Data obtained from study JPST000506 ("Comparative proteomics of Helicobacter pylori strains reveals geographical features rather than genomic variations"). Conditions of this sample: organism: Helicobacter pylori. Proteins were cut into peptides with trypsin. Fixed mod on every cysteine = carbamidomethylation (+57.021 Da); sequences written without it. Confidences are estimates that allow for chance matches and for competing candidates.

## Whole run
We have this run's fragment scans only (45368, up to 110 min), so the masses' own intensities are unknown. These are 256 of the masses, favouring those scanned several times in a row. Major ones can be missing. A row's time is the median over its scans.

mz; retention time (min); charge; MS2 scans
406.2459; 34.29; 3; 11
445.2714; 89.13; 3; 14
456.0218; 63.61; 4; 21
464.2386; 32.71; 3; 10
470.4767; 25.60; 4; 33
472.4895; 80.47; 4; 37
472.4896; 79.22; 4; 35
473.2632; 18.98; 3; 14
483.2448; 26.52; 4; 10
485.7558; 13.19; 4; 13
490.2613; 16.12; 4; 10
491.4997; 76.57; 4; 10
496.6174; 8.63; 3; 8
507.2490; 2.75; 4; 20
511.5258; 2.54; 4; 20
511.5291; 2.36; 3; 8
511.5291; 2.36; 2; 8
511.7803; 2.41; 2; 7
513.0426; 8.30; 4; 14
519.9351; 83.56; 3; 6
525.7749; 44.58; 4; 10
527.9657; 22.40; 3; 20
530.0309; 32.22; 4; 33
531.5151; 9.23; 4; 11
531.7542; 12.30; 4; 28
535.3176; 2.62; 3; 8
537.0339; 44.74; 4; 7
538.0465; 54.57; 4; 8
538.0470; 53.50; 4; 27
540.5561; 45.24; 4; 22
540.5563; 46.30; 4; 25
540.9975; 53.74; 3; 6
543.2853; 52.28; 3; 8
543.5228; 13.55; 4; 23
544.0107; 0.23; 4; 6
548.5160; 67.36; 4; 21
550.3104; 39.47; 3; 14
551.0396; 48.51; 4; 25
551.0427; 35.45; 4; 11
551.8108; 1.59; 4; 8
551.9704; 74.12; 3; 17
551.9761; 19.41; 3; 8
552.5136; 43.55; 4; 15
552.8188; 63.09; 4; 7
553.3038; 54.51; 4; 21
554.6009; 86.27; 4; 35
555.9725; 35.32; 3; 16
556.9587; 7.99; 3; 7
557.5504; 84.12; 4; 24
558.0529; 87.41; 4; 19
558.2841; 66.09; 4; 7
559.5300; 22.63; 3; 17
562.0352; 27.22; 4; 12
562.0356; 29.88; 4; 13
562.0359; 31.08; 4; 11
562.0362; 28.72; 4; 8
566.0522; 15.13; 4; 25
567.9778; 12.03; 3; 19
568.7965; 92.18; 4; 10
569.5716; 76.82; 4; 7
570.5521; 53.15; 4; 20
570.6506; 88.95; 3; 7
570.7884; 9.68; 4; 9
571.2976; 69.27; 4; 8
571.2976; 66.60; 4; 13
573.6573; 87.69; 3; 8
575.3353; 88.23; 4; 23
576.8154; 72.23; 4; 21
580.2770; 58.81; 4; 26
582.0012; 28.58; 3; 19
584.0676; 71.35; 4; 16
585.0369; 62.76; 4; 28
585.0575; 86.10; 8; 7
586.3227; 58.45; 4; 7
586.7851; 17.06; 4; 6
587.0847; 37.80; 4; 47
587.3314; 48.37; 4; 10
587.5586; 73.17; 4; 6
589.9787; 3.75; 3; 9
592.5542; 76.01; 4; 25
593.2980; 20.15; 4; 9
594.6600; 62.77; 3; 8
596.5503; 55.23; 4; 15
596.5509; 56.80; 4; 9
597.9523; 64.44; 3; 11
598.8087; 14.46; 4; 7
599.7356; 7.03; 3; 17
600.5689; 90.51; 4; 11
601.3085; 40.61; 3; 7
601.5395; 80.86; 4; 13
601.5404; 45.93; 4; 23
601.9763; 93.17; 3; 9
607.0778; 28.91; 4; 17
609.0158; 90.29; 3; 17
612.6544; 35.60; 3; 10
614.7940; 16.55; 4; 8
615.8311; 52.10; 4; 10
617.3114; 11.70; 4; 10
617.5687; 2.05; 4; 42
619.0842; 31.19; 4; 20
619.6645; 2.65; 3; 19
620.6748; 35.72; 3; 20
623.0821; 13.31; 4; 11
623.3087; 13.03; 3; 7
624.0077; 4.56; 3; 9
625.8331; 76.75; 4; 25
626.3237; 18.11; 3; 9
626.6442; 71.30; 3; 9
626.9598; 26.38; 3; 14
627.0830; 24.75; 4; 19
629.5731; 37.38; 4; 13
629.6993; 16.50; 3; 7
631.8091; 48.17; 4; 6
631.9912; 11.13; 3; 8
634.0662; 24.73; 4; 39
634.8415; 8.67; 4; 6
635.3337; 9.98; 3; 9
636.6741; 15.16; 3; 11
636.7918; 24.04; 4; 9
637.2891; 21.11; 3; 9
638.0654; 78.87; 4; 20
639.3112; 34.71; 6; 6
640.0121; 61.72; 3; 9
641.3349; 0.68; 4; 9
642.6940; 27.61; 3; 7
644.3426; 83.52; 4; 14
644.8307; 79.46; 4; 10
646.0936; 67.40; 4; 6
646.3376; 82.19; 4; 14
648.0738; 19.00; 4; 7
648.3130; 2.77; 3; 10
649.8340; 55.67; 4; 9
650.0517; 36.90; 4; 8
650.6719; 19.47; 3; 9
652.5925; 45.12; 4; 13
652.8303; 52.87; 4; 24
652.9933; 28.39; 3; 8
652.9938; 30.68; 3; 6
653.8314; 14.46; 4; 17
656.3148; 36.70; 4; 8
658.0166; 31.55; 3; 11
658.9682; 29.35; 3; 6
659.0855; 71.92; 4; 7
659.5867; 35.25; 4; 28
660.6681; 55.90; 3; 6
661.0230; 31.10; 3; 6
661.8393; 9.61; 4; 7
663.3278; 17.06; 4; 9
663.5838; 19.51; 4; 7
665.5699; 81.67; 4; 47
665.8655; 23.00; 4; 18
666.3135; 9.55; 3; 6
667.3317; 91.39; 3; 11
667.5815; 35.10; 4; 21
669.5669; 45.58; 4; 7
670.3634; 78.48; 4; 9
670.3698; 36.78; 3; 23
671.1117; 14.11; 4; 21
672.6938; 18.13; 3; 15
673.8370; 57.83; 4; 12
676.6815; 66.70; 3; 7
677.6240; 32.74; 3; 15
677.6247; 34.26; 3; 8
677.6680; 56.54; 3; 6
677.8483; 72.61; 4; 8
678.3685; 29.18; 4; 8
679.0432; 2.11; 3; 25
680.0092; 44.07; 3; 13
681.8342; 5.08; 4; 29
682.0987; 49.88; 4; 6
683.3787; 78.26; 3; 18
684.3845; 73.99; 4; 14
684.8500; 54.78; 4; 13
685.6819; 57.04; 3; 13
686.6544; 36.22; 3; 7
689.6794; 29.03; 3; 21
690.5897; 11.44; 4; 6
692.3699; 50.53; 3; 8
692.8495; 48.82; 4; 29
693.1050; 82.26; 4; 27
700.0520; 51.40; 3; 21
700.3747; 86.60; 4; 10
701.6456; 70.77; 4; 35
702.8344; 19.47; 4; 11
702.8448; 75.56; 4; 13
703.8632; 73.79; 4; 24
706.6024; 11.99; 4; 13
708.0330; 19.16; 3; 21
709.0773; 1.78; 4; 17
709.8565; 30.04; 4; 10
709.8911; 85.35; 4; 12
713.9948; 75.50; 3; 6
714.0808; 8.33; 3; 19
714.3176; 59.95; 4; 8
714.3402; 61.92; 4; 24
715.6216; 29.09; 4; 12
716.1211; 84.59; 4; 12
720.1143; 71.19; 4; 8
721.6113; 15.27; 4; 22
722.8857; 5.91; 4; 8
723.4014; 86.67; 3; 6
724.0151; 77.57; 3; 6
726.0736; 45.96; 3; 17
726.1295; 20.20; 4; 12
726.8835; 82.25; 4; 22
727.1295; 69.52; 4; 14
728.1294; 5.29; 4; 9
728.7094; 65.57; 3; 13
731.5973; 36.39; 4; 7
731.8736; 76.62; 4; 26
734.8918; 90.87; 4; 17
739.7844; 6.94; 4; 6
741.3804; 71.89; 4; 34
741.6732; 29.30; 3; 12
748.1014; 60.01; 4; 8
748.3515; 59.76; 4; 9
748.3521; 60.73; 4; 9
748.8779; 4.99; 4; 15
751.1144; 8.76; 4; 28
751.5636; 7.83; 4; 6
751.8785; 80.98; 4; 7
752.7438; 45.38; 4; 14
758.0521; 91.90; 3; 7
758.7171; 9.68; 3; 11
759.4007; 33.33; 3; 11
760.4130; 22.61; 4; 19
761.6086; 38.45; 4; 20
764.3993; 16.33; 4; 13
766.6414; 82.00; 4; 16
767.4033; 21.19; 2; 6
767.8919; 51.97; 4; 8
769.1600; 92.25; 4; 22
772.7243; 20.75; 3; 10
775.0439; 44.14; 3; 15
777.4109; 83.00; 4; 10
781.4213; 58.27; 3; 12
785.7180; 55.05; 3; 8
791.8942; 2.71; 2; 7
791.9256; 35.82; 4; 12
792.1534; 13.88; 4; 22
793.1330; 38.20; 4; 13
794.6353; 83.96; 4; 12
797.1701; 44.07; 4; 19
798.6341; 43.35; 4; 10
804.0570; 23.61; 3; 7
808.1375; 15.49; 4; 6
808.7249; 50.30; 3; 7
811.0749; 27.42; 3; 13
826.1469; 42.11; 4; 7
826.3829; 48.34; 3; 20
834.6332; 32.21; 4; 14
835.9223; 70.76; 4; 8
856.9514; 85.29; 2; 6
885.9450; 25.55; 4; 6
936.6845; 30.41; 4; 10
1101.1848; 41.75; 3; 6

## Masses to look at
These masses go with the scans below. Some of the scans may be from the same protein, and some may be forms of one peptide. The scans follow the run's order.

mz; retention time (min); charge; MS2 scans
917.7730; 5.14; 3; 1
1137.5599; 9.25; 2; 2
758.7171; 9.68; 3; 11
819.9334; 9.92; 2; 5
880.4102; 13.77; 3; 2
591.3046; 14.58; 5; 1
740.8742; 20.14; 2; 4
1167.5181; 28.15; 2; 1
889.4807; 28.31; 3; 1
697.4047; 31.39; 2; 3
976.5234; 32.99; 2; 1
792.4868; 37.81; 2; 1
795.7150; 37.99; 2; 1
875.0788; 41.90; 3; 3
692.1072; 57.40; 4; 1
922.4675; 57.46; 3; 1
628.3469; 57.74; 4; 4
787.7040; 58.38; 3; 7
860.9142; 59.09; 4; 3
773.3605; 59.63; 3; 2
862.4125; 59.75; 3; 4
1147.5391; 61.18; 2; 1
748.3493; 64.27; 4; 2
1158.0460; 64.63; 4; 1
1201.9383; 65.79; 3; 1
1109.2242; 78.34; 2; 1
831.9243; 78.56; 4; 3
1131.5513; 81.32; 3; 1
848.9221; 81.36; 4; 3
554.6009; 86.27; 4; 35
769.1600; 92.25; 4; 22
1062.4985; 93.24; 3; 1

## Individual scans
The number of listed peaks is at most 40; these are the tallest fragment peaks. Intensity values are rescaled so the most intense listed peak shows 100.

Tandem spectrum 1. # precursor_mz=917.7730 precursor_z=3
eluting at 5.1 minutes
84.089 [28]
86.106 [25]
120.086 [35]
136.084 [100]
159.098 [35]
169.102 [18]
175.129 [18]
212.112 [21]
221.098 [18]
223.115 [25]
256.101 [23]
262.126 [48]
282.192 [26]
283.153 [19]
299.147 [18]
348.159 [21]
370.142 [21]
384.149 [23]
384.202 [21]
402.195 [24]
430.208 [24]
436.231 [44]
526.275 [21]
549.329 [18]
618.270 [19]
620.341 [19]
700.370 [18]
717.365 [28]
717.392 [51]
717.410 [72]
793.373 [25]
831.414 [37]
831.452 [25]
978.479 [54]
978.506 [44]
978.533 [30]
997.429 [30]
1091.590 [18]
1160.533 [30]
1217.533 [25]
Hits:
1. KGSQNFMFGYGAGTDVLFNPAIFNR | probable, 90%
Fragment ions: 717.410: y6, 978.506: y8, 436.231: y3, 1160.533: b10, 997.429: b9, 793.373: b7, 831.452: y7, 1217.533: b11, 430.208: internal FNPA, 384.202: b4-17, 620.341: y5, 169.102: b2-17, 700.370: y6-17, 1091.590: y9, 549.329: y4

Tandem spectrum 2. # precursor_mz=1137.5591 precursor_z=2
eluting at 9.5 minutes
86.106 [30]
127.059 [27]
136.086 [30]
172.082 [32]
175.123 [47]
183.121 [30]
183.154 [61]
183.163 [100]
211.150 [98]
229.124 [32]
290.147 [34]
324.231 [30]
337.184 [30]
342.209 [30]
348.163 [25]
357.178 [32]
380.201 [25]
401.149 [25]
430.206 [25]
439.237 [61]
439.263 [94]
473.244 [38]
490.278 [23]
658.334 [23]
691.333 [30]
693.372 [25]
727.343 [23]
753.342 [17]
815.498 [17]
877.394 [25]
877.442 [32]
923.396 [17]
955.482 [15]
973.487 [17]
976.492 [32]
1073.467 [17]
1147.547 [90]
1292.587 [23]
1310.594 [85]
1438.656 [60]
Hits:
1. GNIPILDIQYGNVWSNISDR | probable, 90%
Fragment ions: 1147.547: y10, 1310.594: y11, 1438.656: y12, 175.123: y1, 473.244: y4-17, 290.147: y2, 357.178: internal DIQ, 976.492: y8, 324.231: internal IPI, 691.333: y6, 877.394: y7, 490.278: y4, 1292.587: y11-18, 1073.467: y9-17

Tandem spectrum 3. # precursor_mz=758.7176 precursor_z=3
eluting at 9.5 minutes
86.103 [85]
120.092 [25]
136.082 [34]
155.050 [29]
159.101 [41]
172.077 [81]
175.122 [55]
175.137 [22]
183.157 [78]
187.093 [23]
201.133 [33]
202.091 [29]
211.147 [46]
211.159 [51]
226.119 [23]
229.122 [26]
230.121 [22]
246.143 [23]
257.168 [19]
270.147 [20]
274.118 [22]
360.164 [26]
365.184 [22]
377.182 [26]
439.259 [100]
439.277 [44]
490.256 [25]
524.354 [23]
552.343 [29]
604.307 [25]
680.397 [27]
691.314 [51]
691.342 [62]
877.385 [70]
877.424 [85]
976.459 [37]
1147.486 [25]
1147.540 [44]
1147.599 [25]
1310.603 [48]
Same neutral mass as scan 2, in a different charge state and at about the same time. The peaks in common include scan 2's y1, y6, y10 and y11.
Hits:
1. GNIPILDIQYGNVWSNISDR | secure, 99%
Fragment ions: 439.259: internal PILD, 877.424: y7, 172.077: b2, 691.342: y6, 175.122: y1, 1310.603: y11, 1147.540: y10, 976.459: y8, 552.343: internal PILDI, 155.050: b2-17, 680.397: internal PILDIQ, 360.164: y3-17, 377.182: y3, 604.307: y5, 490.256: y4, 365.184: b4-17, 257.168: a3

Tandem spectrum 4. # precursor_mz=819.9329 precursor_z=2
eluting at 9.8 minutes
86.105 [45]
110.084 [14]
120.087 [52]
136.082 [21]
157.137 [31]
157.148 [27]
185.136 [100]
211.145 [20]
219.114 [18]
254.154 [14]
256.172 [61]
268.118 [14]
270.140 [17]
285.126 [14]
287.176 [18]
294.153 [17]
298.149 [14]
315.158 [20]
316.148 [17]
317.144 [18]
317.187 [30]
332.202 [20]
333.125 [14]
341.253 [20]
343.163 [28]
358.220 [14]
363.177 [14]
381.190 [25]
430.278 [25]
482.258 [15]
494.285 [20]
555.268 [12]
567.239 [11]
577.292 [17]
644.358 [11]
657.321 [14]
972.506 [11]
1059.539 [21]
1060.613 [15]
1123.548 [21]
Hits:
1. ALALFSGGLDSLLSM[Oxidation]K | probable, 90%
Fragment ions: 256.172: b3, 157.137: a2, 317.187: y3-64, 381.190: y3, 1123.548: y11, 294.153: y2, 363.177: y3-18

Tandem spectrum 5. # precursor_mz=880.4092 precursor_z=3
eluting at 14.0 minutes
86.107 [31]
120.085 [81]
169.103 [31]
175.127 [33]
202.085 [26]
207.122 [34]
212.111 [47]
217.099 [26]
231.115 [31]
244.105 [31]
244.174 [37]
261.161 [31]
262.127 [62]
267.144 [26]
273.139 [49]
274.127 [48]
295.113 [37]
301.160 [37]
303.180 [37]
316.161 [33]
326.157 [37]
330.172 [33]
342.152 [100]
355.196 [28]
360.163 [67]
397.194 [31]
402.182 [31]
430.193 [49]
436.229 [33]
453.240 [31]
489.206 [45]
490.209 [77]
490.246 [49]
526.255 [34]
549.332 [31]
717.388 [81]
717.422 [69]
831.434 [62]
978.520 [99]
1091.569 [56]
Against scan 1, the neutral mass is about 112.09 Da lighter. Recurring here: scan 1's y3, y4, y7, y8 and y9.
Hits:
1. GSQNFM[Oxidation]FGYGAGTDVLFNPAIFNR | probable, 90%
Fragment ions: 978.520: y8, 717.388: y6, 831.434: y7, 1091.569: y9, 436.229: y3, 549.332: y4

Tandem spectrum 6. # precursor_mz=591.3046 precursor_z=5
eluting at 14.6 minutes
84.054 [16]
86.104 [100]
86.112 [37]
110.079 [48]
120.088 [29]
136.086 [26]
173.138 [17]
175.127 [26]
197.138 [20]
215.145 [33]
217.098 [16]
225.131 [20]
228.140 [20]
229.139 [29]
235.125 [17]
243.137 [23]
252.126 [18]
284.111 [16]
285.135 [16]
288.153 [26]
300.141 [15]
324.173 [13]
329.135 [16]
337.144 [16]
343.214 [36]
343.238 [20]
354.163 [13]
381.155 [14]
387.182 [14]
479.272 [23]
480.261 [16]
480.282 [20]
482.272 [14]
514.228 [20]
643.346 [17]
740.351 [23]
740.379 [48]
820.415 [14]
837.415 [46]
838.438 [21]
Hits:
1. LEIGSLVENDFHNFSALNLPPYHPAR picked at isotope +2 | uncertain, 45%
2. LEIGSLVENDFHN[Deamidated]FSALNLPPYHPAR picked at isotope +1 | outside chance, 5%
Fragment ions for the first candidate: 740.379: y6, 837.415: y7, 343.214: y3, 215.145: a2, 243.137: b2, 225.131: b2-18, 643.346: y5, 480.261: y4, 387.182: internal EIGS, 482.272: b5-18, 820.415: y7-17

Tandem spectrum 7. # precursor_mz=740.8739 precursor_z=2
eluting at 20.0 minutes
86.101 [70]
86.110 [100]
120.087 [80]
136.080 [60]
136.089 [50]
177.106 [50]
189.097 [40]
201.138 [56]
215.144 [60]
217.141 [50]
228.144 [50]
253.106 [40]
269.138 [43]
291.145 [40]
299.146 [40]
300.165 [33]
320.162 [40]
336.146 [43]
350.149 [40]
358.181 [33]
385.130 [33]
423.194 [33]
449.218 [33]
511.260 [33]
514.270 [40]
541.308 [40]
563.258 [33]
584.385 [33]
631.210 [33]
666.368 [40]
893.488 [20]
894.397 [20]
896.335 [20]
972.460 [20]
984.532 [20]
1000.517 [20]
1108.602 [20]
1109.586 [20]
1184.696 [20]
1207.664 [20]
Hits: none found

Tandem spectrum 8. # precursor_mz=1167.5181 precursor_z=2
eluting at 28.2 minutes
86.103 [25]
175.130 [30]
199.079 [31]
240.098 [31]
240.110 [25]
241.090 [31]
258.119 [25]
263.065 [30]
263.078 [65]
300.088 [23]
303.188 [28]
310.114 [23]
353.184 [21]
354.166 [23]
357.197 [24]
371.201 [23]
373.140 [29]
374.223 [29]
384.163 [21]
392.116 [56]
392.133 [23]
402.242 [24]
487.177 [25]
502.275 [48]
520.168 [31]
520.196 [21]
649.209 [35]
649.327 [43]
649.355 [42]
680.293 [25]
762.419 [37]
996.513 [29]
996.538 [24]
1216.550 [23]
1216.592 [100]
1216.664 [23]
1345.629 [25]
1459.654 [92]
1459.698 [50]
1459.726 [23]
Hits:
1. M[Oxidation]DEQELINEGYYAIFGAAGAR | secure, 99%
Fragment ions: 1216.592: y12, 392.116: b3, 1459.698: y14, 502.275: y6, 649.355: y7, 762.419: y8, 649.209: b5, 520.168: b4, 263.065: b2, 373.140: internal DEQ, 374.223: y4, 303.188: y3, 1345.629: y13, 996.538: y10, 357.197: y4-17

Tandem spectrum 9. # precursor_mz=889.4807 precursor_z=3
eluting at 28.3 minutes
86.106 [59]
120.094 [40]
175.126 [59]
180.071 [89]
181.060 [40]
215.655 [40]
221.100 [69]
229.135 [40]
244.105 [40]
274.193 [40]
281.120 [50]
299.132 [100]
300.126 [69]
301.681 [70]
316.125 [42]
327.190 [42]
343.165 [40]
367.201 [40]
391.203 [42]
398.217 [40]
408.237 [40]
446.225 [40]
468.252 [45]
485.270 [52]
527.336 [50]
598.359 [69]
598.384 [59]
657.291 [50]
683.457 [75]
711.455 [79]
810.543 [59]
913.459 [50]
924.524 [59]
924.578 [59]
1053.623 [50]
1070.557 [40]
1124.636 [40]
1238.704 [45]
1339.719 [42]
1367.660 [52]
Hits:
1. RLGSAILVNEANELVGILSDGDVRR | probable, 90%
Fragment ions: 711.455: b7, 683.457: a7, 301.681: y5^2, 598.359: b6, 175.126: y1, 810.543: b8, 924.578: b9, 485.270: b5, 1053.623: b10, 527.336: b10^2, 468.252: b5-17, 1238.704: b12, 1124.636: b11, 1070.557: y10-17, 215.655: y3^2, 343.165: internal VNE

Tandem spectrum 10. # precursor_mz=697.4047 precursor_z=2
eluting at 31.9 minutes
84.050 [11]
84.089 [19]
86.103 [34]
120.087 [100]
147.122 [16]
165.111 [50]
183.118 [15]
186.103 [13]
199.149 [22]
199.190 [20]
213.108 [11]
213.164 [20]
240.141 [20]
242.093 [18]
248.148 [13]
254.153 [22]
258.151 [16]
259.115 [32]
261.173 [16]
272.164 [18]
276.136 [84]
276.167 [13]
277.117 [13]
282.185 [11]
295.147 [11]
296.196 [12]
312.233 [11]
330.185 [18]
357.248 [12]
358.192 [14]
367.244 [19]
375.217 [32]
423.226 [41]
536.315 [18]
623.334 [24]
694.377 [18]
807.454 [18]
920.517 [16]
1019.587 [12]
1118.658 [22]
Hits:
1. FQVVLIASLFEK | secure, 99%
Fragment ions: 276.136: b2, 423.226: y3, 375.217: b3, 259.115: b2-17, 623.334: y5, 254.153: internal IAS-18, 1118.658: b10, 272.164: internal IAS, 536.315: y4, 694.377: y6, 807.454: y7, 920.517: y8, 258.151: y2-18, 248.148: a2, 1019.587: y9, 312.233: internal VVL

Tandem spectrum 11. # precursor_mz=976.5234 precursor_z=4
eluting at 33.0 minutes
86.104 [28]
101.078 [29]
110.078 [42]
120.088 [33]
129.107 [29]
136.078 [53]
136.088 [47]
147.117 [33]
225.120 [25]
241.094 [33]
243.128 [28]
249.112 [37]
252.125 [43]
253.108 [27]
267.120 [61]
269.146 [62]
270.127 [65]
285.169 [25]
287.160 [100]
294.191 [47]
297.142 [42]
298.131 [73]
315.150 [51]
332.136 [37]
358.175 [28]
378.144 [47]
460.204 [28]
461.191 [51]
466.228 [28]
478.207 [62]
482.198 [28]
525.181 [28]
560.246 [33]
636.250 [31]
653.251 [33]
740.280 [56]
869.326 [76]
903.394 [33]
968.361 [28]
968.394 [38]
Hits: no peptide assigned

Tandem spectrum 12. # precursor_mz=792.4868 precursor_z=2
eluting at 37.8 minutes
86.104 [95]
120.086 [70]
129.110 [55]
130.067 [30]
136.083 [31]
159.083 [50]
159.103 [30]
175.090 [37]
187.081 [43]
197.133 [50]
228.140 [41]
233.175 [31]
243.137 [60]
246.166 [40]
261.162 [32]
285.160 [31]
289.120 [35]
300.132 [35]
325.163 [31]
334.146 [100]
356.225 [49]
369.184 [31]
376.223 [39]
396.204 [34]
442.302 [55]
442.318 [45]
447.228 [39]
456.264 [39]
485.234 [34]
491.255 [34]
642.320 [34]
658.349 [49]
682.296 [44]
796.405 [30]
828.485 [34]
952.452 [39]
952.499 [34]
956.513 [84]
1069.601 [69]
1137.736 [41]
Hits:
1. DAFLVLEILKPVVK | uncertain, 60%
Fragment ions: 334.146: b3, 442.302: y4, 1137.736: y10, 447.228: b4

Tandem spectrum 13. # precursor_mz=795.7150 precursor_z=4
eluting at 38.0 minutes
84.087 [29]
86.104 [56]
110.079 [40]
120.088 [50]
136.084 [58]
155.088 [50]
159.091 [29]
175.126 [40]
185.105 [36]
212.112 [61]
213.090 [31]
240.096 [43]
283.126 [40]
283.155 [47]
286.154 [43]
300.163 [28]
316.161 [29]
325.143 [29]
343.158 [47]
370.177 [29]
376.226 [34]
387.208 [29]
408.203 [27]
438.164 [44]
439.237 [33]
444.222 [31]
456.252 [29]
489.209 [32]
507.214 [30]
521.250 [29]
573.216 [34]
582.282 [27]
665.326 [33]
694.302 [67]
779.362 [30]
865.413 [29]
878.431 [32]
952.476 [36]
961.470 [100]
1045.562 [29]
Hits: unassigned

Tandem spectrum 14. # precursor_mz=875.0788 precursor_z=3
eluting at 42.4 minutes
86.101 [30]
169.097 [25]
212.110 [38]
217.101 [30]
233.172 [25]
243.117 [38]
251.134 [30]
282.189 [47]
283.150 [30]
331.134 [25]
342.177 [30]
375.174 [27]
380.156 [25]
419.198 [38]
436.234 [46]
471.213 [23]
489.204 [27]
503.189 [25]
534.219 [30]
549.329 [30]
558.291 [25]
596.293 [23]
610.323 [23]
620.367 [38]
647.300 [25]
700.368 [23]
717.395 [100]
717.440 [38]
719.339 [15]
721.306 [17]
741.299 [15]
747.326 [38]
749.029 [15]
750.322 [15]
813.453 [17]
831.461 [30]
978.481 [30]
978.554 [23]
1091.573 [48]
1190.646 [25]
Compared with scan 5, the neutral mass is about 15.99 Da lighter. Recurring here: that scan's y3, y4, y6 and y9.
Hits:
1. GSQNFMFGYGAGTDVLFNPAIFNR | probable, 90%
Fragment ions: 717.395: y6, 1091.573: y9, 436.234: y3, 419.198: y3-17, 620.367: y5, 534.219: b5, 549.329: y4, 831.461: y7, 978.481: y8, 1190.646: y10, 700.368: y6-17

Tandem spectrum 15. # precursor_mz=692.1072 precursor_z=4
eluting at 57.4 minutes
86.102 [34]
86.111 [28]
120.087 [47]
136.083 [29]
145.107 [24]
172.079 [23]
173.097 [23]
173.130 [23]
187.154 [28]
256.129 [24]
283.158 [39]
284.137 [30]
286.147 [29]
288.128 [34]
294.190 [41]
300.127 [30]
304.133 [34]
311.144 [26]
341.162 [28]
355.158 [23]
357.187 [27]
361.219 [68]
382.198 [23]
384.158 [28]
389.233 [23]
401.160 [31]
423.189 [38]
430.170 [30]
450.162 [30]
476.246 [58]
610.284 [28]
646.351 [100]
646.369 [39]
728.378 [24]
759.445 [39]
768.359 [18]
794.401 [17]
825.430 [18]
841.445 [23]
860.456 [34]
Hits:
1. NGQYFVSPDNGTLTLVAQTLGIDSVR | probable, 90%
Fragment ions: 646.351: y6, 361.219: y3, 476.246: y4, 759.445: y7, 860.456: y8, 300.127: b3, 610.284: b5

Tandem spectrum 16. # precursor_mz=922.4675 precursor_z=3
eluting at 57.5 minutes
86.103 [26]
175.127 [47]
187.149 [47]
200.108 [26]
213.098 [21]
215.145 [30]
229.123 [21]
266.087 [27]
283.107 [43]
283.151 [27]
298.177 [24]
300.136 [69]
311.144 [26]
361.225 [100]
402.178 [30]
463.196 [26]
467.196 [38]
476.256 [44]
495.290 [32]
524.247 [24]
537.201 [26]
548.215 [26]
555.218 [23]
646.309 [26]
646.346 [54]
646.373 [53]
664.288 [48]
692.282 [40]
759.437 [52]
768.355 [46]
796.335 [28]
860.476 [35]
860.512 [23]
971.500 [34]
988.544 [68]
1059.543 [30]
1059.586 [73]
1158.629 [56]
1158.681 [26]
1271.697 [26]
The same neutral mass as scan 15, in a different charge state and at about the same time. Recurring here: that scan's b3, y3, y4, y6, y7 and y8.
Hits:
1. NGQYFVSPDNGTLTLVAQTLGIDSVR | probable, 90%
Fragment ions: 361.225: y3, 1059.586: y10, 300.136: b3, 988.544: y9, 1158.629: y11, 646.346: y6, 759.437: y7, 476.256: y4, 283.107: b3-17, 692.282: b6-17, 860.476: y8, 971.500: y9-17, 796.335: b7, 1271.697: y12, 311.144: internal YF, 463.196: b4, 229.123: internal ID

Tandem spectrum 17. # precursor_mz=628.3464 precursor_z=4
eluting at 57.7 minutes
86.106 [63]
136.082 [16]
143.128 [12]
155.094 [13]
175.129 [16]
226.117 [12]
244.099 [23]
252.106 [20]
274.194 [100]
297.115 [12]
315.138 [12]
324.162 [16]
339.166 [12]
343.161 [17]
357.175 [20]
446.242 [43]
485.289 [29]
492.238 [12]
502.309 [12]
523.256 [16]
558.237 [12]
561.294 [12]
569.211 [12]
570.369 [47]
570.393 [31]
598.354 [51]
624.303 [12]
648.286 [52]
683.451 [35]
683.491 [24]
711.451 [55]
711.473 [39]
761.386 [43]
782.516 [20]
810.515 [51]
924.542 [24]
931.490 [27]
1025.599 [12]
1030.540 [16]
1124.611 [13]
Hits:
1. RLGSAILVNEANELVGILSDGDVR | secure, 99%
Fragment ions: 274.194: y2, 711.451: b7, 648.286: y6, 598.354: b6, 810.515: b8, 570.369: a6, 446.242: y4, 761.386: y7, 683.451: a7, 485.289: b5, 931.490: y9, 924.542: b9, 357.175: internal NEL, 782.516: a8, 343.161: internal VNE, 1030.540: y10, 1124.611: b11, 339.166: internal NEL-18

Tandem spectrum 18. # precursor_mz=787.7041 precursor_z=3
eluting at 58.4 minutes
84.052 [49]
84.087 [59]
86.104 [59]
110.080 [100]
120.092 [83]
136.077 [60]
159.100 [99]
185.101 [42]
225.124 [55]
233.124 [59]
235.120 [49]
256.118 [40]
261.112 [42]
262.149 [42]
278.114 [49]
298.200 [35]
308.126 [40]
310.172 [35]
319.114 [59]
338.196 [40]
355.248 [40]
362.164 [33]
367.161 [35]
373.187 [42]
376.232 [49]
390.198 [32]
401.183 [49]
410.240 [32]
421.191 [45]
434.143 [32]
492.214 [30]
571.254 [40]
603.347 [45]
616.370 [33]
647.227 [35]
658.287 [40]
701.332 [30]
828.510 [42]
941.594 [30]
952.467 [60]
Hits: unidentified

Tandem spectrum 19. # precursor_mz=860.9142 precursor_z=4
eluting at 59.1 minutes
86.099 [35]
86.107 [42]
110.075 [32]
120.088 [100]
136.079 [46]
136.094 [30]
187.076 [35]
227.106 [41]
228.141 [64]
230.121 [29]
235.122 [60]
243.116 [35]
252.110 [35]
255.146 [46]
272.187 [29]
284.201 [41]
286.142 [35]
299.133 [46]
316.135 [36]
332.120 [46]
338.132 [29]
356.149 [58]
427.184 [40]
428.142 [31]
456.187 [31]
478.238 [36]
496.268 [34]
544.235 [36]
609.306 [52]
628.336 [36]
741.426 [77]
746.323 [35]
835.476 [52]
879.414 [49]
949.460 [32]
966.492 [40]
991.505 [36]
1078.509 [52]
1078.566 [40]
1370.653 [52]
Hits:
1. AQIGEWEEVVIAPEEAYGVYESSYLQEVPR | uncertain, 60%
Fragment ions: 741.426: y6, 1370.653: y11, 255.146: y2-17, 1078.566: y9, 991.505: y8, 628.336: y5, 496.268: y8^2

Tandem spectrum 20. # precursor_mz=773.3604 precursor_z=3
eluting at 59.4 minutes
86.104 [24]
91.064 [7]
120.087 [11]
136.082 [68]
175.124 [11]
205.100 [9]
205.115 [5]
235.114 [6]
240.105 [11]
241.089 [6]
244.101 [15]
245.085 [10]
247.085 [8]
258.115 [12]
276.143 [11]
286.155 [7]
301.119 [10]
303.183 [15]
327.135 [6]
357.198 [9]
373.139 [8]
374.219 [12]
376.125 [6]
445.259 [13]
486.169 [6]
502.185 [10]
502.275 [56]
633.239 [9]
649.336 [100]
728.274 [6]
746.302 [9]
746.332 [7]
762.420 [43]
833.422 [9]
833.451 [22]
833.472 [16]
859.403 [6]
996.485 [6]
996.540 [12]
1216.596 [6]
Compared with scan 8, this peptide measures about 15.96 Da lighter. Shared peaks include scan 8's y3, y4, y6, y8, y10 and y12. Moved by the same mass: that scan's b5 to 633.239.
Hits:
1. MDEQELINEGYYAIFGAAGAR | secure, 99%
Fragment ions: 649.336: y7, 502.275: y6, 762.420: y8, 833.472: y9, 303.183: y3, 445.259: y5, 258.115: internal EQ, 374.219: y4, 996.540: y10, 175.124: y1, 240.105: internal EQ-18, 301.119: internal NEG, 502.185: internal DEQE, 633.239: b5, 357.198: y4-17, 205.100: internal FG, 746.302: b6, 373.139: internal DEQ, 247.085: b2, 286.155: y3-17, 486.169: b4-18, 235.114: internal YA, 859.403: b7, 1216.596: y12, 376.125: b3, 728.274: b6-18, 327.135: internal YY

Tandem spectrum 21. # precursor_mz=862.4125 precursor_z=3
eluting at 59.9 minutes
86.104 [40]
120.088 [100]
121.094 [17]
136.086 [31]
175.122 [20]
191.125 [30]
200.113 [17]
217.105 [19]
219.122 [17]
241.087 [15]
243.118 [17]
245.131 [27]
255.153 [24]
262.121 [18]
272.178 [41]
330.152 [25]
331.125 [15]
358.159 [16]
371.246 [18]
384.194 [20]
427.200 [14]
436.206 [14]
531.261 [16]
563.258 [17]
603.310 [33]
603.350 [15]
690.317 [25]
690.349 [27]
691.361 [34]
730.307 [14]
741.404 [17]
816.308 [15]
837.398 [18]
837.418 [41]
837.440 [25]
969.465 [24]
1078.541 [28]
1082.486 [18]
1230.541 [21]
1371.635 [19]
Hits:
1. EAVVAPEEAYGVYESSYLQEVPR | uncertain, 60%
Fragment ions: 272.178: y2, 1078.541: y9, 255.153: y2-17, 175.122: y1, 371.246: y3, 741.404: y6, 531.261: y9-17^2

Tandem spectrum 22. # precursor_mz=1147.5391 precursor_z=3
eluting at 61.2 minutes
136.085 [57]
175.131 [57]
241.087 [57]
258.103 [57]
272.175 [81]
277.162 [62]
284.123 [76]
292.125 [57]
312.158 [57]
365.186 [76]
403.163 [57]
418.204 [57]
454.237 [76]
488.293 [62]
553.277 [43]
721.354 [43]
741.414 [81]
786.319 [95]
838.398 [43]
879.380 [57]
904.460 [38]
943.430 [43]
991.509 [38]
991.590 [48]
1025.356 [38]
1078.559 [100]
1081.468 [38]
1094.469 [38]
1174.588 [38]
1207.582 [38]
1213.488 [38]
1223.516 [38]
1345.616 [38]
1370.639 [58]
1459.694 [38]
Hits:
1. AQIGEWEEVVIAPEEAYGVYESSYLQEVPR | probable, 90%
Fragment ions: 1078.559: y9, 272.175: y2, 741.414: y6, 1370.639: y11, 292.125: internal AYG, 943.430: b8, 1207.582: y10, 904.460: y7, 991.509: y8

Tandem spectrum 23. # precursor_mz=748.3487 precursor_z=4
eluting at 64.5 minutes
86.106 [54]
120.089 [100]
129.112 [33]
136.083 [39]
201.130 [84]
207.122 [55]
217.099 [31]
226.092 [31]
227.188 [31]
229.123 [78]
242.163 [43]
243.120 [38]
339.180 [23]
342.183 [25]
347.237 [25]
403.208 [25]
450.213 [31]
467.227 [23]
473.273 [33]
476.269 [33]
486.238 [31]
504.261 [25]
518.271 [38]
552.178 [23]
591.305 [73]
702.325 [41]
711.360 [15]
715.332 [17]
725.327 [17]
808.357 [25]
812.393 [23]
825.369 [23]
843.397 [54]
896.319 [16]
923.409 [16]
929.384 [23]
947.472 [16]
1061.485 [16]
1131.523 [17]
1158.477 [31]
Hits:
1. DLMLQNQIFSFVSQYDNNNQDESLK | probable, 90%
Fragment ions: 201.130: a2, 229.123: b2, 591.305: y5, 843.397: b7, 702.325: y6-17, 476.269: y4, 1158.477: y10-18, 347.237: y3, 825.369: b7-18, 715.332: b6, 725.327: y12-18^2, 947.472: y8, 1061.485: y9

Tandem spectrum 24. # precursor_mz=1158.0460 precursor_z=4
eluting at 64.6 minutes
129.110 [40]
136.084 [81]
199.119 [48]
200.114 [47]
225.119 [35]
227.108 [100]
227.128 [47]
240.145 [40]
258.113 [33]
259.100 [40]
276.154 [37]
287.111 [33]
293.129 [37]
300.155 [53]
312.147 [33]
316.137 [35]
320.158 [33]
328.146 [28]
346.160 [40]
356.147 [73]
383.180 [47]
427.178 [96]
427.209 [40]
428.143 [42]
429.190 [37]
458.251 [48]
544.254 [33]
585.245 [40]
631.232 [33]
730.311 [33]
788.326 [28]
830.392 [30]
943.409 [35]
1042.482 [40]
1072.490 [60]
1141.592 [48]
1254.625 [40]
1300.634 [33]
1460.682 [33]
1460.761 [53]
Hits:
1. AQIGEWEEVVIAPEEAYGVYESSYLQEVPRDQFEGIELEK | uncertain, 60%
Fragment ions: 1460.761: y12, 129.110: immonium R, 1042.482: b9, 1254.625: b11, 276.154: y2, 943.409: b8

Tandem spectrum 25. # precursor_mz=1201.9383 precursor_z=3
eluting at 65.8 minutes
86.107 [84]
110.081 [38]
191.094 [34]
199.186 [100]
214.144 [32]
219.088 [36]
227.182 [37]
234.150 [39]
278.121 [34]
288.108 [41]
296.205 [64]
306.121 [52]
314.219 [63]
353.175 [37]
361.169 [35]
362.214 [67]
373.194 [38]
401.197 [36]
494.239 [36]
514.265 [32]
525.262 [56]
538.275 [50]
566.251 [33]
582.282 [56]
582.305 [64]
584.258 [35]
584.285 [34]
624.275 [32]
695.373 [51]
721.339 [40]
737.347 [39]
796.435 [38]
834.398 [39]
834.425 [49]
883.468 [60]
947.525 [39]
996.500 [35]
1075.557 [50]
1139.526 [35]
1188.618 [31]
Hits:
1. IVSMSPPSSGGTHLIQILNVM[Oxidation]ENADLSTLGYGASK | uncertain, 40%
2. IVSM[Oxidation]SPPSSGGTHLIQILNVMENADLSTLGYGASK | outside chance, 20%
Fragment ions for the first candidate: 362.214: y4, 883.468: y9, 525.262: y5, 582.282: y6, 695.373: y7, 234.150: y2, 796.435: y8, 996.500: y10, 278.121: internal GYG

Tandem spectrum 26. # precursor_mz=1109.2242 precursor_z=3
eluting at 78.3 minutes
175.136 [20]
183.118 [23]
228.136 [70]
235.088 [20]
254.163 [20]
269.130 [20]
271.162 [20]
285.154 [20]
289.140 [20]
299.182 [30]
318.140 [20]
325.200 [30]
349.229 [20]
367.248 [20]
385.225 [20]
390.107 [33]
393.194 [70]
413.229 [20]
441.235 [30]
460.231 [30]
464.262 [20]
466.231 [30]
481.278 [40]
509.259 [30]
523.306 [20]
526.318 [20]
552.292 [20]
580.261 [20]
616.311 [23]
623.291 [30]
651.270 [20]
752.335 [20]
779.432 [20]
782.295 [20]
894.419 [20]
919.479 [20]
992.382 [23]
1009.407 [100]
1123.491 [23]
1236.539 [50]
Hits:
1. INAIGGLNALKPDGAFYLFINIGGLCGGDSMR picked at isotope +1 | outside chance, 35%
2. INAIGGLN[Deamidated]ALKPDGAFYLFINIGGLCGGDSMR | outside chance, 25%
Fragment ions for the first candidate: 1009.407: y10, 228.136: b2, 393.194: y3, 1236.539: y12, 390.107: internal CGGD, 509.259: b6-17, 299.182: b3, 992.382: y10-17, 526.318: b6, 289.140: y2-17, 285.154: internal GLN, 782.295: y7

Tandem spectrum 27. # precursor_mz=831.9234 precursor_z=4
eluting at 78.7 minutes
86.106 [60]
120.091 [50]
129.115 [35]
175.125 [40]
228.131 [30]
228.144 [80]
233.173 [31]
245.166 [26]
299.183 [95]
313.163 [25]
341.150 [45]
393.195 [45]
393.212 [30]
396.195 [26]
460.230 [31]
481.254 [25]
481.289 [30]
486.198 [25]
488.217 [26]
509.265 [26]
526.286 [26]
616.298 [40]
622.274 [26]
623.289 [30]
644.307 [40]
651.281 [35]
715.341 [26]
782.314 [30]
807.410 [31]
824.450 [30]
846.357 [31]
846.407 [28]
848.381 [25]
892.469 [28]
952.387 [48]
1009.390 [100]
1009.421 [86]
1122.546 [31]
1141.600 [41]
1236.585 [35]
Hits:
1. INAIGGLNALKPDGAFYLFINIGGLCGGDSMR | probable, 90%
Fragment ions: 299.183: b3, 1009.421: y10, 952.387: y9, 341.150: internal PDGA, 393.195: y3, 175.125: y1, 129.115: immonium R, 651.281: internal PDGAFY, 1236.585: y12, 1122.546: y11, 807.410: b9-17, 782.314: y7, 228.131: b2, 824.450: b9, 526.286: b6, 509.265: b6-17, 488.217: internal PDGAF, 622.274: y6

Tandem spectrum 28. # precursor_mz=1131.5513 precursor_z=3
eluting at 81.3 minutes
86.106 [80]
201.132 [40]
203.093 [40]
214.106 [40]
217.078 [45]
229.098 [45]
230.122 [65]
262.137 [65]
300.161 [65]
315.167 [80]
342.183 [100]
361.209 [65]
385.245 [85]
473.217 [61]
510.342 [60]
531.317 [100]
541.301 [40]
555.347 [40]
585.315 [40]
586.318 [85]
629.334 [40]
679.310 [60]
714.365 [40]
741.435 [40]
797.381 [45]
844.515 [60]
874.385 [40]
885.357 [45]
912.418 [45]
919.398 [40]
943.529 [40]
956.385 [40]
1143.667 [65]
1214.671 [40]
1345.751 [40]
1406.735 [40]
Hits:
1. LMNNLQSQCTSNINSITQMASIVALEGLVDK | probable, 90%
Fragment ions: 342.183: internal NNL, 531.317: y5, 586.318: b5, 315.167: internal SNI, 262.137: y2, 300.161: internal LEG, 361.209: y3, 1143.667: y11, 473.217: b4, 912.418: b8-17, 943.529: y9, 1345.751: y13, 714.365: b6, 1214.671: y12

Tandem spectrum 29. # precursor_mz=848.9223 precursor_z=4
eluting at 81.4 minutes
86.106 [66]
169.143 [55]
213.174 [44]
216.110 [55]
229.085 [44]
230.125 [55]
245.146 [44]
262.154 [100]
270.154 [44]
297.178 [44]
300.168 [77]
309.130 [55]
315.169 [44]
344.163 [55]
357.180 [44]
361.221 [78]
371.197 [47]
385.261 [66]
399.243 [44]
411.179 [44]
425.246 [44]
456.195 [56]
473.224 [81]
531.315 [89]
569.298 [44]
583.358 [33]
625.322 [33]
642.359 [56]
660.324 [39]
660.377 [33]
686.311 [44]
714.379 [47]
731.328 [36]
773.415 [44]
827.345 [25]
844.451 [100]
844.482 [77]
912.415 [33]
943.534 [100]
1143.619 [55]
Same neutral mass as scan 28, in a different charge state and at about the same time. The peaks in common include scan 28's b4, b6, y5 and y9.
Hits:
1. LMNNLQSQCTSNINSITQMASIVALEGLVDK | probable, 90%
Fragment ions: 844.451: prec-18^4, 943.534: y9, 531.315: y5, 473.224: b4, 361.221: y3, 844.482: y8, 456.195: b4-17, 642.359: y6-18, 344.163: internal QSQ, 1143.619: y11, 371.197: internal ALEG, 714.379: b6, 569.298: b5-17, 315.169: internal SNI, 773.415: y7, 660.377: y6, 912.415: b8-17

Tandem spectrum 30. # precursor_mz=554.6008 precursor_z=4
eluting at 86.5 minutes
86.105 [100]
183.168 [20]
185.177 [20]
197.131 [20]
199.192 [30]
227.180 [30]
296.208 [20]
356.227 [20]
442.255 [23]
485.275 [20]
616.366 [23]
Hits:
1. IIEVLQISPIVPVVVIENIK | uncertain, 60%
Fragment ions: 227.180: b2, 616.366: y5, 356.227: b3, 485.275: y4-18

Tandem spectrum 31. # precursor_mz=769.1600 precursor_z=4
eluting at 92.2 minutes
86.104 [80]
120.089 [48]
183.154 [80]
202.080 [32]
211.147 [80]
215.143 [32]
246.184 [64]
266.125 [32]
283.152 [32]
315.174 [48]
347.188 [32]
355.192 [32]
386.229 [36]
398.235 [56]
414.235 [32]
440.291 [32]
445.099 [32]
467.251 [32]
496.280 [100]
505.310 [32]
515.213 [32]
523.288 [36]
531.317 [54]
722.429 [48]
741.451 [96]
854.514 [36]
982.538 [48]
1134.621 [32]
Hits:
1. SGGIVIGGVIAPIFFATCEDSGALPIVADVK | uncertain, 60%
Fragment ions: 496.280: internal PIVAD, 741.451: y7, 246.184: y2, 531.317: y5, 315.174: b4, 722.429: b9-18, 854.514: y8, 202.080: b3, 414.235: b5

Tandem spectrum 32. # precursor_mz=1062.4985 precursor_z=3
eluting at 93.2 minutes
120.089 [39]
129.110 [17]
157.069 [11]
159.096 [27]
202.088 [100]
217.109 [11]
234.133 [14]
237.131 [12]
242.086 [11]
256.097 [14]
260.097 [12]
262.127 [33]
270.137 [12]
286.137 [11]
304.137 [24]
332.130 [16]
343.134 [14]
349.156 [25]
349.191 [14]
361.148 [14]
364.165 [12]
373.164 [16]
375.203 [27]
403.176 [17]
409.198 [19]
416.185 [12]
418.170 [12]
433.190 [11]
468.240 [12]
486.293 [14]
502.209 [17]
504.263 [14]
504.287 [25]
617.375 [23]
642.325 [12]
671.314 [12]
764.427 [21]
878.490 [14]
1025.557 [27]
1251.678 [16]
Hits:
1. SNFFNSASDVWTYGVGSDLLFNFINDKK | probable, 90%
Fragment ions: 202.088: b2, 159.096: immonium W, 375.203: internal LFN, 1025.557: y8, 349.156: b3, 504.287: y4, 617.375: y5, 409.198: internal NFF, 332.130: b3-17, 878.490: y7, 361.148: internal SASD, 260.097: internal GSD, 242.086: internal GSD-18

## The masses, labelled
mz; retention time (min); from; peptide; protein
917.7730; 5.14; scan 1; KGSQNFMFGYGAGTDVLFNPAIFNR; a variant or close relative of Uncharacterized protein (A0A086RS75)
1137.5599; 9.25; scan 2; GNIPILDIQYGNVWSNISDR; S-adenosyl-l-methionine hydroxide adenosyltransferase family protein (A0AAE7P6L8)
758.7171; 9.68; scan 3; GNIPILDIQYGNVWSNISDR; S-adenosyl-l-methionine hydroxide adenosyltransferase family protein (A0AAE7P6L8)
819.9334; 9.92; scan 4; ALALFSGGLDSLLSM[Oxidation]K; tRNA (5-methylaminomethyl-2-thiouridylate)-methyltransferase (A0A6F8EMU0)
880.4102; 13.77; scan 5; GSQNFM[Oxidation]FGYGAGTDVLFNPAIFNR; a variant or close relative of Uncharacterized protein (A0A086RS75)
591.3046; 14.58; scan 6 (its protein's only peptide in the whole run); LEIGSLVENDFHNFSALNLPPYHPAR picked at isotope +2 (only a guess); a variant or close relative of pheS, if the peptide is right (rests on one peptide)
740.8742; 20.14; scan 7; not assigned; -
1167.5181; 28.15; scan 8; M[Oxidation]DEQELINEGYYAIFGAAGAR; acnB
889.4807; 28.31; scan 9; RLGSAILVNEANELVGILSDGDVRR; KpsF/GutQ family sugar-phosphate isomerase (A0A7K1P1P6)
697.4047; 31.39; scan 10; FQVVLIASLFEK; Carbon-nitrogen hydrolase (A0AAE7AQM9)
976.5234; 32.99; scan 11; not assigned; -
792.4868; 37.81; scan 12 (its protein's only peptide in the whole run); DAFLVLEILKPVVK (uncertain); Bifunctional folylpolyglutamate synthase/dihydrofolate synthase (A0A438PY77), if the peptide is right (rests on one peptide)
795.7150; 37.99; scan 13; not assigned; -
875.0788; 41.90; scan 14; GSQNFMFGYGAGTDVLFNPAIFNR; a variant or close relative of Uncharacterized protein (A0A086RS75)
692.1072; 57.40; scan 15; NGQYFVSPDNGTLTLVAQTLGIDSVR; S-adenosyl-l-methionine hydroxide adenosyltransferase family protein (A0AAE7P6L8)
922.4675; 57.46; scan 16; NGQYFVSPDNGTLTLVAQTLGIDSVR; S-adenosyl-l-methionine hydroxide adenosyltransferase family protein (A0AAE7P6L8)
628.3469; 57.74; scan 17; RLGSAILVNEANELVGILSDGDVR; KpsF/GutQ family sugar-phosphate isomerase (A0A7K1P1P6)
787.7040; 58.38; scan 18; not assigned; -
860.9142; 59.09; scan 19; AQIGEWEEVVIAPEEAYGVYESSYLQEVPR (uncertain); a variant or close relative of Peptidyl-prolyl cis-trans isomerase (A0ABD7CCZ6), if the peptide is right
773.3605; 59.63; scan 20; MDEQELINEGYYAIFGAAGAR; acnB
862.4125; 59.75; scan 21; EAVVAPEEAYGVYESSYLQEVPR (uncertain); Peptidyl-prolyl cis-trans isomerase (A0ABD7CCZ6), if the peptide is right
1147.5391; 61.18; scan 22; AQIGEWEEVVIAPEEAYGVYESSYLQEVPR; a variant or close relative of Peptidyl-prolyl cis-trans isomerase (A0ABD7CCZ6)
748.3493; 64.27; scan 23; DLMLQNQIFSFVSQYDNNNQDESLK; IS701 family transposase (A0A7K1P217)
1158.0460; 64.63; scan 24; AQIGEWEEVVIAPEEAYGVYESSYLQEVPRDQFEGIELEK (uncertain); a variant or close relative of Peptidyl-prolyl cis-trans isomerase (A0ABD7CCZ6), if the peptide is right
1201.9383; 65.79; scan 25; IVSMSPPSSGGTHLIQILNVM[Oxidation]ENADLSTLGYGASK (only a guess); Glutathione hydrolase proenzyme (Q9F5N9), if the peptide is right
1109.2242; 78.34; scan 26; INAIGGLNALKPDGAFYLFINIGGLCGGDSMR picked at isotope +1 (only a guess); Aminotransferase (A0A2A6XFW0), if the peptide is right
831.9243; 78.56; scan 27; INAIGGLNALKPDGAFYLFINIGGLCGGDSMR; Aminotransferase (A0A2A6XFW0)
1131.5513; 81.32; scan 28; LMNNLQSQCTSNINSITQMASIVALEGLVDK; Aminotransferase (A0A2A6XFW0)
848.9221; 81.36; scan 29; LMNNLQSQCTSNINSITQMASIVALEGLVDK; Aminotransferase (A0A2A6XFW0)
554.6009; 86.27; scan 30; IIEVLQISPIVPVVVIENIK (uncertain); 2-dehydro-3-deoxy-phosphogluconate aldolase (A0AB73R6F6), if the peptide is right
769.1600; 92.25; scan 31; SGGIVIGGVIAPIFFATCEDSGALPIVADVK (uncertain); acnB, if the peptide is right
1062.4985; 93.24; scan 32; SNFFNSASDVWTYGVGSDLLFNFINDKK; hopQ

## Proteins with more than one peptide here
- Scans 1, 5 and 14: 2 peptides of Uncharacterized protein (BIZ48_00040, A0A086RS75) or of its close relatives.
- Scans 2, 3, 15 and 16: 2 peptides of S-adenosyl-l-methionine hydroxide adenosyltransferase family protein (HG562_03390, A0AAE7P6L8). These scans cover residues 107-132 and 198-217 of its 300 residues.
- Scans 9 and 17: 2 peptides of KpsF/GutQ family sugar-phosphate isomerase (F7218_07120, A0A7K1P1P6). These scans cover residues 235-259 of its 329 residues.
- Scans 27, 28 and 29: 2 peptides of Aminotransferase (BB413_06135, A0A2A6XFW0). These scans cover residues 258-288 and 308-339 of its 390 residues. Scan 26 may belong here too.